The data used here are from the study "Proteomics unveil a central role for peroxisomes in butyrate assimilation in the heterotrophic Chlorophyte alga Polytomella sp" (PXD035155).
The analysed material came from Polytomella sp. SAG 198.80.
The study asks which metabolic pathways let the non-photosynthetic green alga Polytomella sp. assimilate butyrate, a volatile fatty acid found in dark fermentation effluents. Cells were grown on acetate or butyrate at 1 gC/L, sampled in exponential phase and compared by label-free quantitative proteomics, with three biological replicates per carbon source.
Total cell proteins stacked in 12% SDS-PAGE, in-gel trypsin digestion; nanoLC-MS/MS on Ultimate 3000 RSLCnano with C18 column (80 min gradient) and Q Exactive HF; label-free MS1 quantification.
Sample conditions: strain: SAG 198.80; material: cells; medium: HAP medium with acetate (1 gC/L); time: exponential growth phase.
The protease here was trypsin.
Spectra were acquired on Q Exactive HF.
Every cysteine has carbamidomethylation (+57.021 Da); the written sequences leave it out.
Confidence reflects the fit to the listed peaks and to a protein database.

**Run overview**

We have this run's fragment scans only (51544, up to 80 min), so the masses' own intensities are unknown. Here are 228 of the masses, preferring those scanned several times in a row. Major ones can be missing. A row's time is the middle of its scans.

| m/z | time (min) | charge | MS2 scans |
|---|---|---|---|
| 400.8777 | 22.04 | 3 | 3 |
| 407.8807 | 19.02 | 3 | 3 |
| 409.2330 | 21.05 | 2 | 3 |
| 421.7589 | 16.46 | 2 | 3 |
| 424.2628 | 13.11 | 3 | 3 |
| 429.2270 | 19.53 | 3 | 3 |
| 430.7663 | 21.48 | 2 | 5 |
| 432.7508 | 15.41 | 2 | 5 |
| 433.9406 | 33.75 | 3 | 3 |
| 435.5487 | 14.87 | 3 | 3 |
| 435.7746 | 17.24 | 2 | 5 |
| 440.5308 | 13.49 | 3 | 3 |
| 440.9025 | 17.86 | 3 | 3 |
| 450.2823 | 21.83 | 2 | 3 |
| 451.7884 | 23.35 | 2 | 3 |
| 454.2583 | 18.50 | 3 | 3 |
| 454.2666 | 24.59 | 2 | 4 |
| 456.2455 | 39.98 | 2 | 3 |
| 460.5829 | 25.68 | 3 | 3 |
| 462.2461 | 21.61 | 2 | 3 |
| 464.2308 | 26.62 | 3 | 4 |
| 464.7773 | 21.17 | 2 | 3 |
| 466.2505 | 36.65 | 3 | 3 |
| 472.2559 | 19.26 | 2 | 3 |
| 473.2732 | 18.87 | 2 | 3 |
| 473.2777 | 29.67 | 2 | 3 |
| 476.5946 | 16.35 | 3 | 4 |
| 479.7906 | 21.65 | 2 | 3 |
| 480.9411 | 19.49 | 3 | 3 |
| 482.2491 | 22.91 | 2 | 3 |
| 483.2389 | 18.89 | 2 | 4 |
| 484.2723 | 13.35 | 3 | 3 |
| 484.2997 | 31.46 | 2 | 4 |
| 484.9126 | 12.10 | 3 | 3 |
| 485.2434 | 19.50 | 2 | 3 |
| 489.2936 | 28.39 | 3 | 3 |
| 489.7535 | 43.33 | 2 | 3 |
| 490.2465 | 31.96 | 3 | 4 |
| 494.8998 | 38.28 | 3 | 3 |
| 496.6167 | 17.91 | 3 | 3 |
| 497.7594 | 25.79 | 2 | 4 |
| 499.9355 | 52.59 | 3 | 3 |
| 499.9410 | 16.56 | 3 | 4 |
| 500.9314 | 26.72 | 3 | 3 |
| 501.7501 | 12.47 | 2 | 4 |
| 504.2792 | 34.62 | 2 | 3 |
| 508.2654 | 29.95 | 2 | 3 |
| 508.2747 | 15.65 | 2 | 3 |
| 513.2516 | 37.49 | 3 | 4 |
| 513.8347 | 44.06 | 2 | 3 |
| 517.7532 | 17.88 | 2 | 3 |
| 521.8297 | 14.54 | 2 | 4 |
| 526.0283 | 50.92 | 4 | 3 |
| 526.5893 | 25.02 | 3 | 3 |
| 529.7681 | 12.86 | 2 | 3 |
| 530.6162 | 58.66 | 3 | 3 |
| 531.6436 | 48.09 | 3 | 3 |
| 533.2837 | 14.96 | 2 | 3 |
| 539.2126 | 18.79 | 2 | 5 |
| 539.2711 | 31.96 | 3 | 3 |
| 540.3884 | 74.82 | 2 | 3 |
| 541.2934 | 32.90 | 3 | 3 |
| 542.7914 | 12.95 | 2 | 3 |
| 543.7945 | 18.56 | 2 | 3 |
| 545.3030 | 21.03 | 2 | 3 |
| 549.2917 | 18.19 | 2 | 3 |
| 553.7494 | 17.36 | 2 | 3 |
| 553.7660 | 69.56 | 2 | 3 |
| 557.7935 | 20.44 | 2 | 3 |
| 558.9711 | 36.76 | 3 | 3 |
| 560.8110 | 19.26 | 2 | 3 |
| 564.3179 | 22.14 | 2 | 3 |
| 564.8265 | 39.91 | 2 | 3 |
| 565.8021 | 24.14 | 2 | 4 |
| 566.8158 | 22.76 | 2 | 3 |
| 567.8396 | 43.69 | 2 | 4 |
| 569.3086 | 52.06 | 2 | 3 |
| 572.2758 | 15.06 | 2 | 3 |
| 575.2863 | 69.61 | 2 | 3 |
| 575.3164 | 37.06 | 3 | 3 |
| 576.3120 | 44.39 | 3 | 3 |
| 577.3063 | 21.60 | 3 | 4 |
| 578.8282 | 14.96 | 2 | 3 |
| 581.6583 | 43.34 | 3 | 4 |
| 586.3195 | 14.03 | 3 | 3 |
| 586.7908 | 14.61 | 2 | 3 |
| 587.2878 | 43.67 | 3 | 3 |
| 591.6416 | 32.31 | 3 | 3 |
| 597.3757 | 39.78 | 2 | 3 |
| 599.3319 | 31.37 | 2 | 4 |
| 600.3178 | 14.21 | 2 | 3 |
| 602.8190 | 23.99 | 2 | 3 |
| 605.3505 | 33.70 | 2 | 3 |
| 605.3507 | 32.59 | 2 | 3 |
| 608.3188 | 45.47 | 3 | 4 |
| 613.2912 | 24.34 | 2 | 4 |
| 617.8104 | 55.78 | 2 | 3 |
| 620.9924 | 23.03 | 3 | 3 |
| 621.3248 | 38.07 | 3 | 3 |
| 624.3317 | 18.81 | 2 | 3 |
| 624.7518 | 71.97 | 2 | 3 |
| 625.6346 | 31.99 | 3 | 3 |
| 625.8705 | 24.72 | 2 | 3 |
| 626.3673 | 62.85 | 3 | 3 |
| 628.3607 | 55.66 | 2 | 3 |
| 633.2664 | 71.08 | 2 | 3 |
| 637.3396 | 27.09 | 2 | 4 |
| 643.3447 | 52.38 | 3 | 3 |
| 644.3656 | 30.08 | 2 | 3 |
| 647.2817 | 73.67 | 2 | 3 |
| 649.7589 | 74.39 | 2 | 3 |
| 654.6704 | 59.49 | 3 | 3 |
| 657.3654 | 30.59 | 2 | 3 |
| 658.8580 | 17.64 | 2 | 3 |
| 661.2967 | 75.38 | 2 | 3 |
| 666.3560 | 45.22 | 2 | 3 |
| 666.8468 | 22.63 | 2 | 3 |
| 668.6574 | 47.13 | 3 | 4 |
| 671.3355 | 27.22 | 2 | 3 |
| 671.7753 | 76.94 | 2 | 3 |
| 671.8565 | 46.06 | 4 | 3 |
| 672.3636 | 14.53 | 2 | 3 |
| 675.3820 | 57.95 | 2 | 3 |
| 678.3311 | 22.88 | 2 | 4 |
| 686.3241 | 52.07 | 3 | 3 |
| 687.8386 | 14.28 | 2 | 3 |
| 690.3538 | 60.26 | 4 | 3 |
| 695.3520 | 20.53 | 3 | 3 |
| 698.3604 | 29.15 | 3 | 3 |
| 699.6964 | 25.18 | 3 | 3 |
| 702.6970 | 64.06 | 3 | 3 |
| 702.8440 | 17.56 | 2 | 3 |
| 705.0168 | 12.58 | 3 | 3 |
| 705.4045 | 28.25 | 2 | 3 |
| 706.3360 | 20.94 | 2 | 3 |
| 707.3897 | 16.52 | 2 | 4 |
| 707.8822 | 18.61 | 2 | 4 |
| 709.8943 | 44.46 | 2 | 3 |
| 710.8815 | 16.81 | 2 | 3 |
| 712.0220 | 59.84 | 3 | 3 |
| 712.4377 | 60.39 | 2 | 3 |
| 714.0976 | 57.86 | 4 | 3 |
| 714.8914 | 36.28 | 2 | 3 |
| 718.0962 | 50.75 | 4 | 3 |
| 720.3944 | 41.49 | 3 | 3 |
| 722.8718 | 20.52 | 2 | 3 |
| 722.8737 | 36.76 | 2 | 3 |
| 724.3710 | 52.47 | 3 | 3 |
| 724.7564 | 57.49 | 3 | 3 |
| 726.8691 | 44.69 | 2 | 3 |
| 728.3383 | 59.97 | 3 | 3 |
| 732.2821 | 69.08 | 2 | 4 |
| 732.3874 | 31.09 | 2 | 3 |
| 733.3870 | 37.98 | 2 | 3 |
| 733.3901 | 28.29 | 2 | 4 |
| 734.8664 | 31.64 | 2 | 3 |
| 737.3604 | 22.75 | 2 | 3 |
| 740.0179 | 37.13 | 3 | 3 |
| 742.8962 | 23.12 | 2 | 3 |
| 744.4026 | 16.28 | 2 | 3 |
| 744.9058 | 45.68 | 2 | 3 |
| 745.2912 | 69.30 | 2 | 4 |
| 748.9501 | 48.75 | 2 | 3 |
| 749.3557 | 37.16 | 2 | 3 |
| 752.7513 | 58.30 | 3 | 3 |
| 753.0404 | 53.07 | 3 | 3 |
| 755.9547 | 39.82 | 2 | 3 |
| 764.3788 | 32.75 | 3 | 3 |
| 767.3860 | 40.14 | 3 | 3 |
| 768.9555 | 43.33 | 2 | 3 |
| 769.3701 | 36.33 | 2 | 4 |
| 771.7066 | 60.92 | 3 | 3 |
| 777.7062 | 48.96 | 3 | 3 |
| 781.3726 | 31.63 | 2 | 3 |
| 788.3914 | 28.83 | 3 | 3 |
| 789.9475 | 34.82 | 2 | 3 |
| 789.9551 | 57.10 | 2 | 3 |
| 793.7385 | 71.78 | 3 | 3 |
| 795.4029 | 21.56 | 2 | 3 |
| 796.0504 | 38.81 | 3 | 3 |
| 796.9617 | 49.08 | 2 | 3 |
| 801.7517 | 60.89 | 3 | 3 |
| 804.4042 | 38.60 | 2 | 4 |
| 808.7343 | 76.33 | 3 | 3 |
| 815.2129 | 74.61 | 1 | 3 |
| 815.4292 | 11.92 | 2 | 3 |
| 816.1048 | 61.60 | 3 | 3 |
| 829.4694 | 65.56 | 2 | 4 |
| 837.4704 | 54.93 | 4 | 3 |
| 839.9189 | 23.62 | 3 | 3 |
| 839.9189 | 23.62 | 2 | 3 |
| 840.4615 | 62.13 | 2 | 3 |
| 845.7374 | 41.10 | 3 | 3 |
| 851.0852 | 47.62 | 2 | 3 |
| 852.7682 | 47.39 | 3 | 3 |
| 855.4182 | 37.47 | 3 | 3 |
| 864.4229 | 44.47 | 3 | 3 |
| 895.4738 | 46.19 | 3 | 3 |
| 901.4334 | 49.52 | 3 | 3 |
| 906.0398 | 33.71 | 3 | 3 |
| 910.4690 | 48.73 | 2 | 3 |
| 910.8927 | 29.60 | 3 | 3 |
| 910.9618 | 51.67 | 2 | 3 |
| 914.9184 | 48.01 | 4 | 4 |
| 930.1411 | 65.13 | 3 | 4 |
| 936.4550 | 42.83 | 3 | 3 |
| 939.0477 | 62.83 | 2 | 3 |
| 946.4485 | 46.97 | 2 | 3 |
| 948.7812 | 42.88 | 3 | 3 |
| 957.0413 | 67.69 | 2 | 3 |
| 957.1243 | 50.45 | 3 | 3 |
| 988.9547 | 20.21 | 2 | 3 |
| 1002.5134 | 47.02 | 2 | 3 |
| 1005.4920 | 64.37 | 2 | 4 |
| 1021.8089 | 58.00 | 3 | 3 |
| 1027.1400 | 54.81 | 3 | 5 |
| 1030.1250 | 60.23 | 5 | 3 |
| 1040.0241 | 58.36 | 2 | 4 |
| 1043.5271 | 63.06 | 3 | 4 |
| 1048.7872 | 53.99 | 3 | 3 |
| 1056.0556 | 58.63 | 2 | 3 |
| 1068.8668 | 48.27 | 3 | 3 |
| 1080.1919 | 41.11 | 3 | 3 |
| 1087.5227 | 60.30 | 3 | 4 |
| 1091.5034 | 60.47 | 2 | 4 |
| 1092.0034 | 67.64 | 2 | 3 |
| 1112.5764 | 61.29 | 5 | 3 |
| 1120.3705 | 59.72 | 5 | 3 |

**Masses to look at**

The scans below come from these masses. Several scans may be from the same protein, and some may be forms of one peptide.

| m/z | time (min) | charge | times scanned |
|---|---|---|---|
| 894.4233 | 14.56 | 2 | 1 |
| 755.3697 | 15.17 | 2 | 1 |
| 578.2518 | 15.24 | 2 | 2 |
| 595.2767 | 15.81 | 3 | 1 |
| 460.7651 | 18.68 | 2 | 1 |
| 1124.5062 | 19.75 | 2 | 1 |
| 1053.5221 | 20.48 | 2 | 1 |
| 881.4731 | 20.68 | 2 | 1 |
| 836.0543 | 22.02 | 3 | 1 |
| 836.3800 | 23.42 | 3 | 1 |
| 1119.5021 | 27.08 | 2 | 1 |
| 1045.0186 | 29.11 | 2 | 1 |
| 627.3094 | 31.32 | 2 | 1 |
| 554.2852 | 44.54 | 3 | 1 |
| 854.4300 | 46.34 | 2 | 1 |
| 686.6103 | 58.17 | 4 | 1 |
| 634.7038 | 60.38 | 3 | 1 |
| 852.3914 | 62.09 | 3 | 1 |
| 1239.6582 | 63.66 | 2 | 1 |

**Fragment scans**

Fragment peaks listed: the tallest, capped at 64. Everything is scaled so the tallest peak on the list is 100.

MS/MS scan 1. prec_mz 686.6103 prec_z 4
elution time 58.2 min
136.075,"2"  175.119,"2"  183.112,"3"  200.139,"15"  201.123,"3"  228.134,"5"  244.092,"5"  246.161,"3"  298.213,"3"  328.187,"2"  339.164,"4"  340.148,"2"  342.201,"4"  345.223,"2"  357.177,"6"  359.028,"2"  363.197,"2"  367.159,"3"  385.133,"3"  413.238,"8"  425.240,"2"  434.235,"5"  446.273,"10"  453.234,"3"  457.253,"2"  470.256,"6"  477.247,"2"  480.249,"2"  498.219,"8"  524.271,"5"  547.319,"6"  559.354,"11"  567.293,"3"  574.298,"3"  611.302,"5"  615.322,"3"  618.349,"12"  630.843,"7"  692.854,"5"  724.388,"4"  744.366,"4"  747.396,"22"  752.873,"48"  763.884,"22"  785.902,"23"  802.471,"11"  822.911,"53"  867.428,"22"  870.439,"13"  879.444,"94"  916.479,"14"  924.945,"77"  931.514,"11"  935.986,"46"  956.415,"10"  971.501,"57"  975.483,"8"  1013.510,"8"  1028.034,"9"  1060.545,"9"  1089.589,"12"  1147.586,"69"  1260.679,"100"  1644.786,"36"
Peak labels: none made
Best candidate: not identified

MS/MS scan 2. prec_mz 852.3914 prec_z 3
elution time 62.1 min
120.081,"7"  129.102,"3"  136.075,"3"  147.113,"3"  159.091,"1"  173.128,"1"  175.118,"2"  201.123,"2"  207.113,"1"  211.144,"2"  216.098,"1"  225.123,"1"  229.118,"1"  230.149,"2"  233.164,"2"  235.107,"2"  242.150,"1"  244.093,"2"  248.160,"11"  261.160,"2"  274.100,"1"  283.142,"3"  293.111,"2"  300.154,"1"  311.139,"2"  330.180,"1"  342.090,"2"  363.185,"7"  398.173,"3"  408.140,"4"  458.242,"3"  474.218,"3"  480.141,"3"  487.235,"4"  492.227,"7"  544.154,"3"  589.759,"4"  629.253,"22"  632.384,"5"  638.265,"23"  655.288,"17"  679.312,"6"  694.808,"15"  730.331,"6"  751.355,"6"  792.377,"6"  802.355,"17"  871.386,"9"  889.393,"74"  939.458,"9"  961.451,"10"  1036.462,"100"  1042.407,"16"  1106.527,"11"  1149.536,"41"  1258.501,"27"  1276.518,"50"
Peak labels: 120.08 (F immonium), 129.10 (y1-H2O), 136.08 (Y immonium), 147.11 (y1), 173.13 (int(SL-CO)), 201.12 (int(SL)), 207.11 (int(FS-CO)), 216.10 (a2), 229.12 (int(DL)), 230.15 (y2-H2O), 233.16 (int(LF-CO)), 235.11 (int(FS)), 244.09 (b2), 248.16 (y2), 261.16 (int(LF)), 283.14 (int(FY-CO)), 293.11 (int(YE)), 311.14 (int(FY)), 342.09 (b3-NH3), 363.19 (y3), 398.17 (int(SFY)), 408.14 (int(YED)), 474.22 (y4-H2O), 492.23 (y4), 544.15 (b5-NH3), 638.27 (y5-NH3), 655.29 (y5), 694.81 (b12-H2O++), 751.36 (b13-H2O++), 802.36 (y6), 871.39 (y7-H2O), 889.39 (y7), 1036.46 (y8), 1042.41 (b9-NH3), 1149.54 (y9), 1276.52 (b11-NH3)
Best candidate: QDDSDLDRNFSLLFSFYEDTK
Reliability: 99%

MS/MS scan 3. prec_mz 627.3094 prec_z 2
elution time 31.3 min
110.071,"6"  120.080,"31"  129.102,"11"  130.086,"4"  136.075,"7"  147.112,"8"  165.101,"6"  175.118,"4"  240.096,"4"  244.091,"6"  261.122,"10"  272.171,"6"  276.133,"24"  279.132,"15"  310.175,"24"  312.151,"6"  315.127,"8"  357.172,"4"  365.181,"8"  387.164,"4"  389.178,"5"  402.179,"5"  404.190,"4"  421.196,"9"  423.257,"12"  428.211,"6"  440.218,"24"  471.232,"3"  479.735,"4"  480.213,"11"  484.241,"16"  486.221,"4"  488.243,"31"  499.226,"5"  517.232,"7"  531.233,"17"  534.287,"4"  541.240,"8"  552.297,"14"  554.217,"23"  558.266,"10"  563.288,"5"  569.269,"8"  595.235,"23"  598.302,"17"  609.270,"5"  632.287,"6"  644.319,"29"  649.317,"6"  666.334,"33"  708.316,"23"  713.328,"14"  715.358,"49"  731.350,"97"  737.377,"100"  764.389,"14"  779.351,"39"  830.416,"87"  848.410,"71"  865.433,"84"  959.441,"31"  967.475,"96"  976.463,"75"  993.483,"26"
Peak labels: 120.08 (F immonium), 129.10 (y1-H2O), 130.09 (y1-NH3), 136.08 (Y immonium), 147.11 (y1), 244.09 (int(NE)), 261.12 (b2), 276.13 (int(FQ)), 310.18 (y2), 315.13 (int(ANE)), 357.17 (int(NEL)), 389.18 (b3), 404.19 (int(FQQ)), 423.26 (y3), 428.21 (int(ANEL)), 488.24 (y8-H2O++), 499.23 (b4-H2O), 517.23 (b4), 534.29 (y4-H2O), 552.30 (y4), 649.32 (y5-NH3), 666.33 (y5), 737.38 (y6), 848.41 (y7-NH3), 865.43 (y7), 976.46 (y8-NH3), 993.48 (y8)
Best candidate: (+42.01)-AFQQANELYK
Reliability: 99%

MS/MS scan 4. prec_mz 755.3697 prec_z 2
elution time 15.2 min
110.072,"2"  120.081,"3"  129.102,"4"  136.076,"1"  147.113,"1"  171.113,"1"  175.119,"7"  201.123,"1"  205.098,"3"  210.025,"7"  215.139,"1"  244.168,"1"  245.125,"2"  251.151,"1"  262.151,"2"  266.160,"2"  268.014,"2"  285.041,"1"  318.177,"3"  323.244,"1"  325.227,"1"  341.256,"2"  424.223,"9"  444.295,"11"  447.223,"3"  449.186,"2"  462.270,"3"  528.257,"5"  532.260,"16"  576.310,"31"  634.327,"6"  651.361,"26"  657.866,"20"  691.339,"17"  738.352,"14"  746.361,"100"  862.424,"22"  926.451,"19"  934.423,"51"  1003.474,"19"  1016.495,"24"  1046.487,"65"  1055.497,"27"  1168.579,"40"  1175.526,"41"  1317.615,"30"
Peak labels: 120.08 (F immonium), 171.11 (int(GL)), 175.12 (y1), 201.12 (int(SL)), 205.10 (b2), 245.13 (y2-NH3), 262.15 (y2), 318.18 (b3), 424.22 (y7++), 447.22 (b4), 462.27 (y4), 532.26 (y9++), 576.31 (y5), 691.34 (y6), 746.36 (prec-H2O++), 934.42 (b8), 1046.49 (y9-NH3), 1175.53 (y10-NH3), 1317.62 (b12-H2O)
Best candidate: FGLESERDNSLSR
Reliability: 99%

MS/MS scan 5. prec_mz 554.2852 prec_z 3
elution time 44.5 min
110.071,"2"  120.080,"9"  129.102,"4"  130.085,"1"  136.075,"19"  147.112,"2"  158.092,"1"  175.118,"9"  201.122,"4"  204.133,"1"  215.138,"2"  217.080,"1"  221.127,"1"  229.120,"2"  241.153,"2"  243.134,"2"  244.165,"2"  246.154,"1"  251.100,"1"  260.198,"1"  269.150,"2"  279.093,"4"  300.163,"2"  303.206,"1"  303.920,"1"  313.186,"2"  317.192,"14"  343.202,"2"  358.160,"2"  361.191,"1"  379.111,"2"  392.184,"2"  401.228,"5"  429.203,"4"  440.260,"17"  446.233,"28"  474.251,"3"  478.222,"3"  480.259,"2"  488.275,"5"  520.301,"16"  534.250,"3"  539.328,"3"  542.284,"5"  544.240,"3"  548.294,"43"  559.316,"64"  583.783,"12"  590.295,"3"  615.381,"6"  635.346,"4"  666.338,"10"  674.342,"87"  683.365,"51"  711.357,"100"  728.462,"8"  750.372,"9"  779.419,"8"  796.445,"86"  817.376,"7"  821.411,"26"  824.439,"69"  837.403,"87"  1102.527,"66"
Peak labels: 120.08 (F immonium), 136.08 (Y immonium), 158.09 (y1-NH3), 175.12 (y1), 215.14 (int(LE-CO)), 243.13 (int(LE)), 246.15 (y2), 251.10 (int(YD-CO)), 279.09 (int(YD)), 300.16 (y3-NH3), 317.19 (y3), 358.16 (int(DLE)), 401.23 (b3), 429.20 (y4-NH3), 446.23 (y4), 520.30 (a4), 542.28 (y5-NH3), 548.29 (b4), 559.32 (y5), 674.34 (y6), 683.37 (a5), 711.36 (b5), 796.45 (a6), 824.44 (b6), 837.40 (y7), 1102.53 (b8)
Best candidate: RPFFYLYDLEAAR
Reliability: 99%

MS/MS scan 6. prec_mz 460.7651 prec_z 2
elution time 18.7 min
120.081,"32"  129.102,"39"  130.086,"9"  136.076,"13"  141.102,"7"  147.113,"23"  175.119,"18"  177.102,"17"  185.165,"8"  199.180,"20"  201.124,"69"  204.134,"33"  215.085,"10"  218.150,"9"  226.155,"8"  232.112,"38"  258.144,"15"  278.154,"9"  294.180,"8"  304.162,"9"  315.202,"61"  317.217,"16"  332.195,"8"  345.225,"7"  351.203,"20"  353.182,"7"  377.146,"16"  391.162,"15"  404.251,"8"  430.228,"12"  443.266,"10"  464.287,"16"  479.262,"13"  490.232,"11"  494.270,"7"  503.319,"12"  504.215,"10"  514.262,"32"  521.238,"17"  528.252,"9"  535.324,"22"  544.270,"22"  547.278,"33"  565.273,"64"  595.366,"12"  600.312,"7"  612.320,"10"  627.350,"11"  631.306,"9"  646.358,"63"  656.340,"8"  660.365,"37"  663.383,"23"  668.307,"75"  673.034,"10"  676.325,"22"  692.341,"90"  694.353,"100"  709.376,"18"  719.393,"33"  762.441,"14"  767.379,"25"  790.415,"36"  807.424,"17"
Peak labels: 120.08 (F immonium), 129.10 (y1-H2O), 130.09 (y1-NH3), 147.11 (y1), 199.18 (a2), 201.12 (y2-NH3), 218.15 (y2), 332.20 (y3), 547.28 (y5), 694.35 (y6), 790.42 (y7-NH3), 807.42 (y7)
Best candidate: LLFTNNAK
Reliability: 95%

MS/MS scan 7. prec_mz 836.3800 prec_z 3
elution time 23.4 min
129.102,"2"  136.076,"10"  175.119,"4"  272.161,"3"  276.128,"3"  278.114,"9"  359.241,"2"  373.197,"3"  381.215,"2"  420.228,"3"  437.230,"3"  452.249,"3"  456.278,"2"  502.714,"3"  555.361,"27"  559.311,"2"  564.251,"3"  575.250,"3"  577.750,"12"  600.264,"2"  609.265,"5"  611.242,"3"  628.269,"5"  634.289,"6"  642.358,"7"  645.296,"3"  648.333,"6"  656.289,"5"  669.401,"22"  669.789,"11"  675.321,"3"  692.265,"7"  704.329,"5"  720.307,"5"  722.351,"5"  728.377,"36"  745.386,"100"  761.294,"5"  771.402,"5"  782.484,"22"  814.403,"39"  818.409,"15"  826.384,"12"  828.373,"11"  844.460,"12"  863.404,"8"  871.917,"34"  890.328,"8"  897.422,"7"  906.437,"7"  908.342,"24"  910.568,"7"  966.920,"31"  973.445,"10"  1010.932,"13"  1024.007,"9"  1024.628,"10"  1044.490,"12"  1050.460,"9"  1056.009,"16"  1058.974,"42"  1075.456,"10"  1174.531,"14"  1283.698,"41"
Peak labels: 136.08 (Y immonium), 175.12 (y1), 278.11 (b3), 359.24 (y3), 555.36 (y5), 642.36 (y12++), 669.40 (y6), 728.38 (y14++), 782.48 (y7), 814.40 (y16++), 863.40 (y17-NH3++), 871.92 (y17++), 910.57 (y8), 1024.63 (y9), 1050.46 (y21-NH3++), 1058.97 (y21++), 1283.70 (y12)
Best candidate: GGYLGDSDN(+0.98)GDGDGSDNKLNPVIAR
Reliability: 90%

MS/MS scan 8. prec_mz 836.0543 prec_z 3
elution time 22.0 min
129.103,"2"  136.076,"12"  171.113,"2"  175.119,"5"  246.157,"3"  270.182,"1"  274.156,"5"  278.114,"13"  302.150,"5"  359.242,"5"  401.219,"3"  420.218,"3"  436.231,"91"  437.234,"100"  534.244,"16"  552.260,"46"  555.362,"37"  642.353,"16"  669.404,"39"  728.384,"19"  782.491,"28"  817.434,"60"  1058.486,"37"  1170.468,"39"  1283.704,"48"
Against scan 7, this peptide measures about 0.98 Da lighter. Recurring here: that scan's y1, y3, y5, y6, y7, y12, y12++ and y14++. Shifted by that mass, divided by the ion's charge: scan 7's y21++ to 1058.49.
Peak labels: 136.08 (Y immonium), 171.11 (int(LG)), 175.12 (y1), 246.16 (y2), 278.11 (b3), 359.24 (y3), 555.36 (y5), 642.35 (y12++), 669.40 (y6), 728.38 (y14++), 782.49 (y7), 1058.49 (y21++), 1283.70 (y12)
Best candidate: GGYLGDSDNGDGDGSDNKLNPVIAR
Reliability: 90%

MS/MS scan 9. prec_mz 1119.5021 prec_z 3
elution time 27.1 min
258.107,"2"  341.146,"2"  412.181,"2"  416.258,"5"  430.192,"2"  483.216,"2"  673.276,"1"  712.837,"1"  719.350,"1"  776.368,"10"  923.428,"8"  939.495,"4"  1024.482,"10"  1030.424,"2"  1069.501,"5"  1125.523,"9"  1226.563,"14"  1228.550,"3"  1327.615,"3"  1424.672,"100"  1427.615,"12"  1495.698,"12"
Peak labels: 258.11 (b3), 412.18 (b5-H2O), 416.26 (y4), 430.19 (b5), 483.22 (b6-H2O), 673.28 (b8), 712.84 (y14++), 719.35 (y7), 776.37 (y8), 923.43 (y9), 1024.48 (y10), 1125.52 (y11), 1226.56 (y12), 1327.62 (y13), 1424.67 (y14), 1427.62 (y29++), 1495.70 (y15)
Best candidate: AADATAGDVEGEEGSDKANAAPTTTTFGGMDGLAR picked at isotope +2
Reliability: 85%
Lower-ranked matches: AADATAGDVEGEEGSDKAN(+0.98)AAPTTTTFGGMDGLAR picked at isotope +1 (5%)
The extra dalton could be deamidation or an isotope peak.

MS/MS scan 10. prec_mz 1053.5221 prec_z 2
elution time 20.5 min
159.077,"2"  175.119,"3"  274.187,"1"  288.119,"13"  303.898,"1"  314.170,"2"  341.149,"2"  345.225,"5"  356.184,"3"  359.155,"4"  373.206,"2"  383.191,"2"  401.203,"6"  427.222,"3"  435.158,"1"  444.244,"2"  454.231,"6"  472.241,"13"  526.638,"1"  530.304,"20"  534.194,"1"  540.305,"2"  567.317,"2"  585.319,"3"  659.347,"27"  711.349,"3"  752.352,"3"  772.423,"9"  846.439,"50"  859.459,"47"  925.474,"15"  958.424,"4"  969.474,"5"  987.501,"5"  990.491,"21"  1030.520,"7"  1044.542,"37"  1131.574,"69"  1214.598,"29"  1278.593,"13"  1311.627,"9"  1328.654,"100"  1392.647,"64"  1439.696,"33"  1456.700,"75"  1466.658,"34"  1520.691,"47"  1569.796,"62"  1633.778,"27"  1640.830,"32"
Peak labels: 159.08 (b2), 175.12 (y1), 274.19 (y2), 288.12 (b3), 314.17 (int(AEI)), 345.23 (y3), 373.21 (a4), 383.19 (b4-H2O), 401.20 (b4), 444.24 (a5), 454.23 (b5-H2O), 472.24 (b5), 530.30 (y5), 567.32 (b6-H2O), 585.32 (b6), 659.35 (y6), 752.35 (y14-NH3++), 772.42 (y7), 859.46 (y8), 1044.54 (y10), 1131.57 (y11), 1278.59 (y12), 1328.65 (y13-CH4SO), 1392.65 (y13), 1520.69 (y14), 1569.80 (y15-CH4SO), 1633.78 (y15), 1640.83 (y16-CH4SO)
Best candidate: SAEIALQNM(+15.99)SGQSIEGQAVR picked at isotope +1
Reliability: 99%

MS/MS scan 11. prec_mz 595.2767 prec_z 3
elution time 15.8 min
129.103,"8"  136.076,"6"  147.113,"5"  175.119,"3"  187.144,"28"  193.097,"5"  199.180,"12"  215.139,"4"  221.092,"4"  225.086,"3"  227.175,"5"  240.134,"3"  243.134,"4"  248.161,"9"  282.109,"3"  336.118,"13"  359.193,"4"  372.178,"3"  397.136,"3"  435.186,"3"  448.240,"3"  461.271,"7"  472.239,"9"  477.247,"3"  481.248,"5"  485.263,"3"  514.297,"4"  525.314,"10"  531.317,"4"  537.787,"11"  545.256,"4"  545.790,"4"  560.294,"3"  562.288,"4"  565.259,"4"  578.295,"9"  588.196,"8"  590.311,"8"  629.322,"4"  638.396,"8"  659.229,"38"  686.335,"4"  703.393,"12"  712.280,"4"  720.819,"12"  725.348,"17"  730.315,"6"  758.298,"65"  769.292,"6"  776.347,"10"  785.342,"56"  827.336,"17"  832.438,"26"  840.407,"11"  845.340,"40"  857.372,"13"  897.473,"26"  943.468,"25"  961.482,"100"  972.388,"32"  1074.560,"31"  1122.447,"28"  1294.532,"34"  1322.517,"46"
Peak labels: 129.10 (y1-H2O), 136.08 (Y immonium), 147.11 (y1), 187.14 (a2), 215.14 (b2), 248.16 (y2), 359.19 (y3-H2O), 448.24 (y4), 545.26 (y5-NH3), 562.29 (y5), 629.32 (b5), 720.82 (y11++), 725.35 (y6), 776.35 (y12-H2O++), 785.34 (y12++)
Best candidate: TIEEREWDYNAETK
Reliability: 99%

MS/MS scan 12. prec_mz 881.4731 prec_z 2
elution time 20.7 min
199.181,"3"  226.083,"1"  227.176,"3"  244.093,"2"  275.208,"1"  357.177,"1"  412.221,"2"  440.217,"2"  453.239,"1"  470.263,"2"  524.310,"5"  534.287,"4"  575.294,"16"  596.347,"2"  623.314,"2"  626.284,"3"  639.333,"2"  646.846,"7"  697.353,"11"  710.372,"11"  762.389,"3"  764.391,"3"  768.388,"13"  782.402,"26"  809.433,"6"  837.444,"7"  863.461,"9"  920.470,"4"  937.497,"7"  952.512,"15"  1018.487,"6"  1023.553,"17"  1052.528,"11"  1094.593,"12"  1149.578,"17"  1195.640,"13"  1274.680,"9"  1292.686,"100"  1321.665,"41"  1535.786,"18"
Peak labels: 199.18 (a2), 226.08 (int(NE-H2O)), 227.18 (b2), 244.09 (int(NE)), 275.21 (y2), 357.18 (int(INE)), 412.22 (int(PTAAA)), 453.24 (b4-NH3), 470.26 (b4), 534.29 (y5), 646.85 (y13++), 697.35 (y6), 768.39 (y7), 863.46 (b9-H2O), 952.51 (y9), 1023.55 (y10), 1094.59 (y11), 1195.64 (y12), 1274.68 (y13-H2O), 1292.69 (y13), 1535.79 (y15)
Best candidate: IINEPTAAAIAYGSDKK
Reliability: 75%
Lower-ranked matches: anything else (25%)

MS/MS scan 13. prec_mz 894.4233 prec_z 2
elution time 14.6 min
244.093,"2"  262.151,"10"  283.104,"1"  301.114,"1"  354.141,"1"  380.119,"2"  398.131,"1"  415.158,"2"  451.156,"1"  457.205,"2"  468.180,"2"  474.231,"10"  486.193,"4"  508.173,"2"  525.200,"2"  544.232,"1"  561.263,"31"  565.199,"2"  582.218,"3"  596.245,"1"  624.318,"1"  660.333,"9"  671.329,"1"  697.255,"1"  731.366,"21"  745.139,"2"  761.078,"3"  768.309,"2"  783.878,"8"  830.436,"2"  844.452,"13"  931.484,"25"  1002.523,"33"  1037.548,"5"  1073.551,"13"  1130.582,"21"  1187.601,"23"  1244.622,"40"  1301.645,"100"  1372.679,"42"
Peak labels: 244.09 (b2), 262.15 (y2), 283.10 (b3-H2O), 301.11 (b3), 398.13 (b4-NH3), 415.16 (b4), 457.21 (y4-NH3), 468.18 (b5-H2O), 474.23 (y4), 486.19 (b5), 525.20 (b6-H2O), 544.23 (y5-NH3), 561.26 (y5), 660.33 (y6), 697.26 (b9-NH3), 731.37 (y7), 844.45 (y8), 931.48 (y9), 1002.52 (y10), 1073.55 (y11), 1130.58 (y12), 1187.60 (y13), 1244.62 (y14), 1301.65 (y15), 1372.68 (y16)
Best candidate: DQGNAGGGGAASLAVSPDSR picked at isotope +1
Reliability: 99%

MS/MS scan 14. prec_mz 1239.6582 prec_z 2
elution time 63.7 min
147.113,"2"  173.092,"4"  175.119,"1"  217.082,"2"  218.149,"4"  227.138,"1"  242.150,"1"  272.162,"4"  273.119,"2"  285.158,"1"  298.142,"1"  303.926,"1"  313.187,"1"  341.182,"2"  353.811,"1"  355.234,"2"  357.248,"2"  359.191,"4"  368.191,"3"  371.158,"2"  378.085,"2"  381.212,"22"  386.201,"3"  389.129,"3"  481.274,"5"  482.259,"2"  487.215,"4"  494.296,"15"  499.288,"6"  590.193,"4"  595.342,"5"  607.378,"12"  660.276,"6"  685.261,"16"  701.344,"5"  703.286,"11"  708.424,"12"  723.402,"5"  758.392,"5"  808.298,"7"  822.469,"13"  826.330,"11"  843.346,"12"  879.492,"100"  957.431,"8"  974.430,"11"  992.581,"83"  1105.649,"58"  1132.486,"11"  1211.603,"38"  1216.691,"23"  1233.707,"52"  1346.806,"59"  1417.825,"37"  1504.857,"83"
Peak labels: 147.11 (y1), 173.09 (b2), 217.08 (int(SE)), 218.15 (y2), 242.15 (int(LQ)), 272.16 (b3), 273.12 (int(GNT)), 313.19 (int(ALQ)), 341.18 (b4-H2O), 355.23 (int(LQI)), 359.19 (b4), 381.21 (y3), 386.20 (int(NLSA)), 389.13 (int(SEGD)), 494.30 (y4), 607.38 (y5), 660.28 (b7), 708.42 (y6), 822.47 (y7), 843.35 (b9-H2O), 879.49 (y8), 957.43 (b10-NH3), 974.43 (b10), 992.58 (y9), 1105.65 (y10), 1216.69 (y11-NH3), 1233.71 (y11), 1346.81 (y12), 1417.83 (y13), 1504.86 (y14)
Best candidate: TAVSEGDSNLSALQIIGNTLLYAK
Reliability: 99%

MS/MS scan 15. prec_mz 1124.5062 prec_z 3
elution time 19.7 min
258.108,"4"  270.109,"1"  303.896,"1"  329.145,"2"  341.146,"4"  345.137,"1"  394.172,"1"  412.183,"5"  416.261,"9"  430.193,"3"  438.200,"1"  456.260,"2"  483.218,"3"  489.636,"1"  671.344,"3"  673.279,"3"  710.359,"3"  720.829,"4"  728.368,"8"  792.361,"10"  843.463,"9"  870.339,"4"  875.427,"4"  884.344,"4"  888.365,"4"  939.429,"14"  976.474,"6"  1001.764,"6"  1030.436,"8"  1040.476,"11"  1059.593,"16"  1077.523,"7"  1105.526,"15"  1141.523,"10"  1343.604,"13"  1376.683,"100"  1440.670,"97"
Peak labels: 258.11 (b3), 329.15 (b4), 345.14 (int(TAGD)), 412.18 (b5-H2O), 416.26 (y4), 430.19 (b5), 483.22 (b6-H2O), 671.34 (y7-CH4SO), 673.28 (b8), 720.83 (y14++), 728.37 (y8-CH4SO), 792.36 (y8), 875.43 (y18-H2O++), 939.43 (y9), 976.47 (y10-CH4SO), 1040.48 (y10), 1077.52 (y11-CH4SO), 1141.52 (y11), 1343.60 (y13), 1440.67 (y14)
Best candidate: AADATAGDVEGEEGSDKANAAPTTTTFGGM(+15.99)DGLAR picked at isotope +1
Reliability: 80%
Lower-ranked matches: AADATAGDVEGEEGSDKAN(+0.98)AAPTTTTFGGM(+15.99)DGLAR (10%)
The extra dalton could be deamidation or an isotope peak.

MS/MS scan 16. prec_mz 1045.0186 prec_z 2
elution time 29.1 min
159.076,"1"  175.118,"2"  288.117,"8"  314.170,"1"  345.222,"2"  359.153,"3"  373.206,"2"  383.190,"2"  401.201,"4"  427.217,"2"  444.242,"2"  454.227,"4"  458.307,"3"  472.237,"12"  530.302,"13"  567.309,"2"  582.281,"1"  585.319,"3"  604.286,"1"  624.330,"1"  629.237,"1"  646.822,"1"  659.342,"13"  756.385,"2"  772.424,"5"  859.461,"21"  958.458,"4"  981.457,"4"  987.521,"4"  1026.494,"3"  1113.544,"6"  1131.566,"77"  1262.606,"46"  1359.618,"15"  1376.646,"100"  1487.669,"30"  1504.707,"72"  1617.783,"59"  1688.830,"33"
Peak labels: 159.08 (b2), 175.12 (y1), 288.12 (b3), 314.17 (int(AEI)), 345.22 (y3), 373.21 (a4), 383.19 (b4-H2O), 401.20 (b4), 444.24 (a5), 454.23 (b5-H2O), 472.24 (b5), 530.30 (y5), 567.31 (b6-H2O), 585.32 (b6), 659.34 (y6), 772.42 (y7), 859.46 (y8), 958.46 (b9), 987.52 (y9), 1131.57 (y11), 1262.61 (y12), 1359.62 (y13-NH3), 1376.65 (y13), 1487.67 (y14-NH3), 1504.71 (y14), 1617.78 (y15), 1688.83 (y16)
Best candidate: SAEIALQNMSGQSIEGQAVR
Reliability: 99%

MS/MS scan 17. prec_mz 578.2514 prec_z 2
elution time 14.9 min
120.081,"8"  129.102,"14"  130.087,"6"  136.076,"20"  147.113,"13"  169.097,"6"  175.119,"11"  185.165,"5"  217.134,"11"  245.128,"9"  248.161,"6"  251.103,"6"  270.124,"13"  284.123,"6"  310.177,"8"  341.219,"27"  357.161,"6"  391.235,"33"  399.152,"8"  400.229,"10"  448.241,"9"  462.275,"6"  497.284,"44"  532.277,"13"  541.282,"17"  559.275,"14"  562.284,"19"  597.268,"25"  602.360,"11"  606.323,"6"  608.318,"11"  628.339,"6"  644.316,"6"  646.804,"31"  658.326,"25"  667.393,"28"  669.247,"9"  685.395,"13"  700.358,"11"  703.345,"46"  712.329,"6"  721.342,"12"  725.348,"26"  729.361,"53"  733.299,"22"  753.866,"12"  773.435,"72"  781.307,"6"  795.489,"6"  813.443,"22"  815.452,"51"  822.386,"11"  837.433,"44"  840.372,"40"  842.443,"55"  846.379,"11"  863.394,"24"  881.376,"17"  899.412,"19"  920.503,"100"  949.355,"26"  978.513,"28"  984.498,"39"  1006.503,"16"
Compared with scan 11, the neutral mass is about 628.32 Da lighter. Recurring here: that scan's y1, y2, y4, y5 and y6.
Peak labels: 129.10 (y1-H2O), 130.09 (y1-NH3), 136.08 (Y immonium), 147.11 (y1), 248.16 (y2), 448.24 (y4), 562.28 (y5), 725.35 (y6), 840.37 (y7)
Best candidate: EWDYNAETK
Reliability: 90%

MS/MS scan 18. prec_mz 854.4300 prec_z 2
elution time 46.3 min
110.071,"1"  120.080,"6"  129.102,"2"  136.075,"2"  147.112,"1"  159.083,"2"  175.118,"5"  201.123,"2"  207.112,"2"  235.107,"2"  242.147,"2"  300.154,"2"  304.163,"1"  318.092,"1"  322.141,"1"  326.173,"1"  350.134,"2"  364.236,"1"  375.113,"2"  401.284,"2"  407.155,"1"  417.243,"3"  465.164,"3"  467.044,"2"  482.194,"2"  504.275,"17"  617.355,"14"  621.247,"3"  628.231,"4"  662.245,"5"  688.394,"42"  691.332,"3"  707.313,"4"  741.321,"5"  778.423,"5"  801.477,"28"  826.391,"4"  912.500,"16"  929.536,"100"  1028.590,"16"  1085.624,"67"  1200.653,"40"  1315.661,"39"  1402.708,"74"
Peak labels: 120.08 (F immonium), 175.12 (y1), 201.12 (int(LS)), 207.11 (int(SF-CO)), 235.11 (int(SF)), 242.15 (int(QL)), 304.16 (y2), 318.09 (int(SDD)), 350.13 (int(FSD)), 375.11 (int(SDDG)), 417.24 (y3), 504.28 (y4), 617.36 (y5), 688.39 (y6), 801.48 (y7), 929.54 (y8), 1085.62 (y10), 1200.65 (y11), 1402.71 (y13)
Best candidate: ASFSDDGVQLALSLER
Reliability: 99%

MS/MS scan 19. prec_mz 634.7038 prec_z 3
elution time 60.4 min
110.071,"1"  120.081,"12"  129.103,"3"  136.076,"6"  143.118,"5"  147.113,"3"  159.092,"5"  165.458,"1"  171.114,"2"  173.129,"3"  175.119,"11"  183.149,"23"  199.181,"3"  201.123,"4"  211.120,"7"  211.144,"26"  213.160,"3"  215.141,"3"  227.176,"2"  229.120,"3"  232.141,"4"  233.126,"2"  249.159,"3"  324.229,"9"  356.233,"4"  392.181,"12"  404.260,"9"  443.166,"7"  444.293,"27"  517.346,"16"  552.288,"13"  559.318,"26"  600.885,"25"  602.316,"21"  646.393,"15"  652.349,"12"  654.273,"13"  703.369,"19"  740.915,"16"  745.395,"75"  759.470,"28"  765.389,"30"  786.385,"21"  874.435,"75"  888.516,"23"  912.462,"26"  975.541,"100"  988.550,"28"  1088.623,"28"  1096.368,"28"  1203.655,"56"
Peak labels: 136.08 (Y immonium), 175.12 (y1), 213.16 (b2), 324.23 (int(IPI)), 392.18 (int(LYD)), 404.26 (y3), 517.35 (y4), 602.32 (int(PILYD)), 646.39 (y5), 759.47 (y6), 888.52 (y7), 975.54 (y8), 1088.62 (y9), 1203.66 (y10)
Best candidate: VIPILYDLSELELTKR
Reliability: 99%

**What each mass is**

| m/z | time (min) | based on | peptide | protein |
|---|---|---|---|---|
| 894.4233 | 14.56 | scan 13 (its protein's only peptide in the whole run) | DQGNAGGGGAASLAVSPDSR picked at isotope +1 | Uncharacterized protein (A0A7S0UV34) (rests on one peptide) |
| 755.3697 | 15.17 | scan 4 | FGLESERDNSLSR | RRM domain-containing protein (A0A7S0YE99) |
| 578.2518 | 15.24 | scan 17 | EWDYNAETK | CSN8/PSMD8/EIF3K domain-containing protein (A0A6U0XYY1) |
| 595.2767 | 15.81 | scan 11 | TIEEREWDYNAETK | CSN8/PSMD8/EIF3K domain-containing protein (A0A6U0XYY1) |
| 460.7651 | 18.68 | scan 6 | LLFTNNAK | folate gamma-glutamyl hydrolase (A0A7S0UXU9) |
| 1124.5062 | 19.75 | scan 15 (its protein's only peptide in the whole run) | AADATAGDVEGEEGSDKANAAPTTTTFGGM(+15.99)DGLAR picked at isotope +1 (uncertain) | DNA-directed RNA polymerase I subunit rpa49 (A0A7S0URT1) (rests on one peptide) |
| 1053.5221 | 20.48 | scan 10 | SAEIALQNM(+15.99)SGQSIEGQAVR picked at isotope +1 | RRM domain-containing protein (A0A7S0YE99) |
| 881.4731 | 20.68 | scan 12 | IINEPTAAAIAYGSDKK (uncertain) | - |
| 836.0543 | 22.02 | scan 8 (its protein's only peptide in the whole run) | GGYLGDSDNGDGDGSDNKLNPVIAR | DNA-directed RNA polymerase I subunit rpa49 (A0A7S0URT1) (rests on one peptide) |
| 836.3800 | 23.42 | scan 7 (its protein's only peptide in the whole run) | GGYLGDSDN(+0.98)GDGDGSDNKLNPVIAR | DNA-directed RNA polymerase I subunit rpa49 (A0A7S0URT1) (rests on one peptide) |
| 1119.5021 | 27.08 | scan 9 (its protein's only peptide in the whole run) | AADATAGDVEGEEGSDKANAAPTTTTFGGMDGLAR picked at isotope +2 | DNA-directed RNA polymerase I subunit rpa49 (A0A7S0URT1) (rests on one peptide) |
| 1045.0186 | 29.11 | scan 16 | SAEIALQNMSGQSIEGQAVR | RRM domain-containing protein (A0A7S0YE99) |
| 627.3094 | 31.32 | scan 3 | (+42.01)-AFQQANELYK | CSN8/PSMD8/EIF3K domain-containing protein (A0A6U0XYY1) |
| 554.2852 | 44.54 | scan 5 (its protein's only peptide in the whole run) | RPFFYLYDLEAAR | Uncharacterized protein (A0A7S0UV34) (rests on one peptide) |
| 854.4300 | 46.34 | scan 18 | ASFSDDGVQLALSLER | CSN8/PSMD8/EIF3K domain-containing protein (A0A6U0XYY1) |
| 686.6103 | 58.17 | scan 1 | not assigned | - |
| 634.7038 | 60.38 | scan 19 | VIPILYDLSELELTKR | folate gamma-glutamyl hydrolase (A0A7S0UXU9) |
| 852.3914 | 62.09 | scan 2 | QDDSDLDRNFSLLFSFYEDTK | CSN8/PSMD8/EIF3K domain-containing protein (A0A6U0XYY1) |
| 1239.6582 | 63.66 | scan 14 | TAVSEGDSNLSALQIIGNTLLYAK | CSN8/PSMD8/EIF3K domain-containing protein (A0A6U0XYY1) |

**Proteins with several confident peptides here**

- Scans 2, 3, 11, 14, 17 and 18: 6 peptides of CSN8/PSMD8/EIF3K domain-containing protein (PPAR00522_LOCUS17846, A0A6U0XYY1, Polytomella parva). These scans cover residues 2-11, 74-94, 135-150, 219-232 and 242-265 of its 271 residues.
- Scans 4, 10 and 16: 2 peptides of RRM domain-containing protein (PPAR00522_LOCUS2162, A0A7S0YE99, Polytomella parva). These scans cover residues 56-68 and 158-177 of its 327 residues.
- Scans 5 and 13: 2 peptides of Uncharacterized protein (PPAR00522_LOCUS9160, A0A7S0UV34, Polytomella parva). These scans cover residues 35-47 and 152-171 of its 304 residues.
- Scans 6 and 19: 2 peptides of folate gamma-glutamyl hydrolase (PPAR00522_LOCUS8026, A0A7S0UXU9, Polytomella parva). These scans cover residues 81-96 and 174-181 of its 346 residues.
- Scans 7, 8, 9 and 15: 2 peptides of DNA-directed RNA polymerase I subunit rpa49 (PPAR00522_LOCUS1616, A0A7S0URT1, Polytomella parva). These scans cover residues 280-304 and 336-370 of its 562 residues.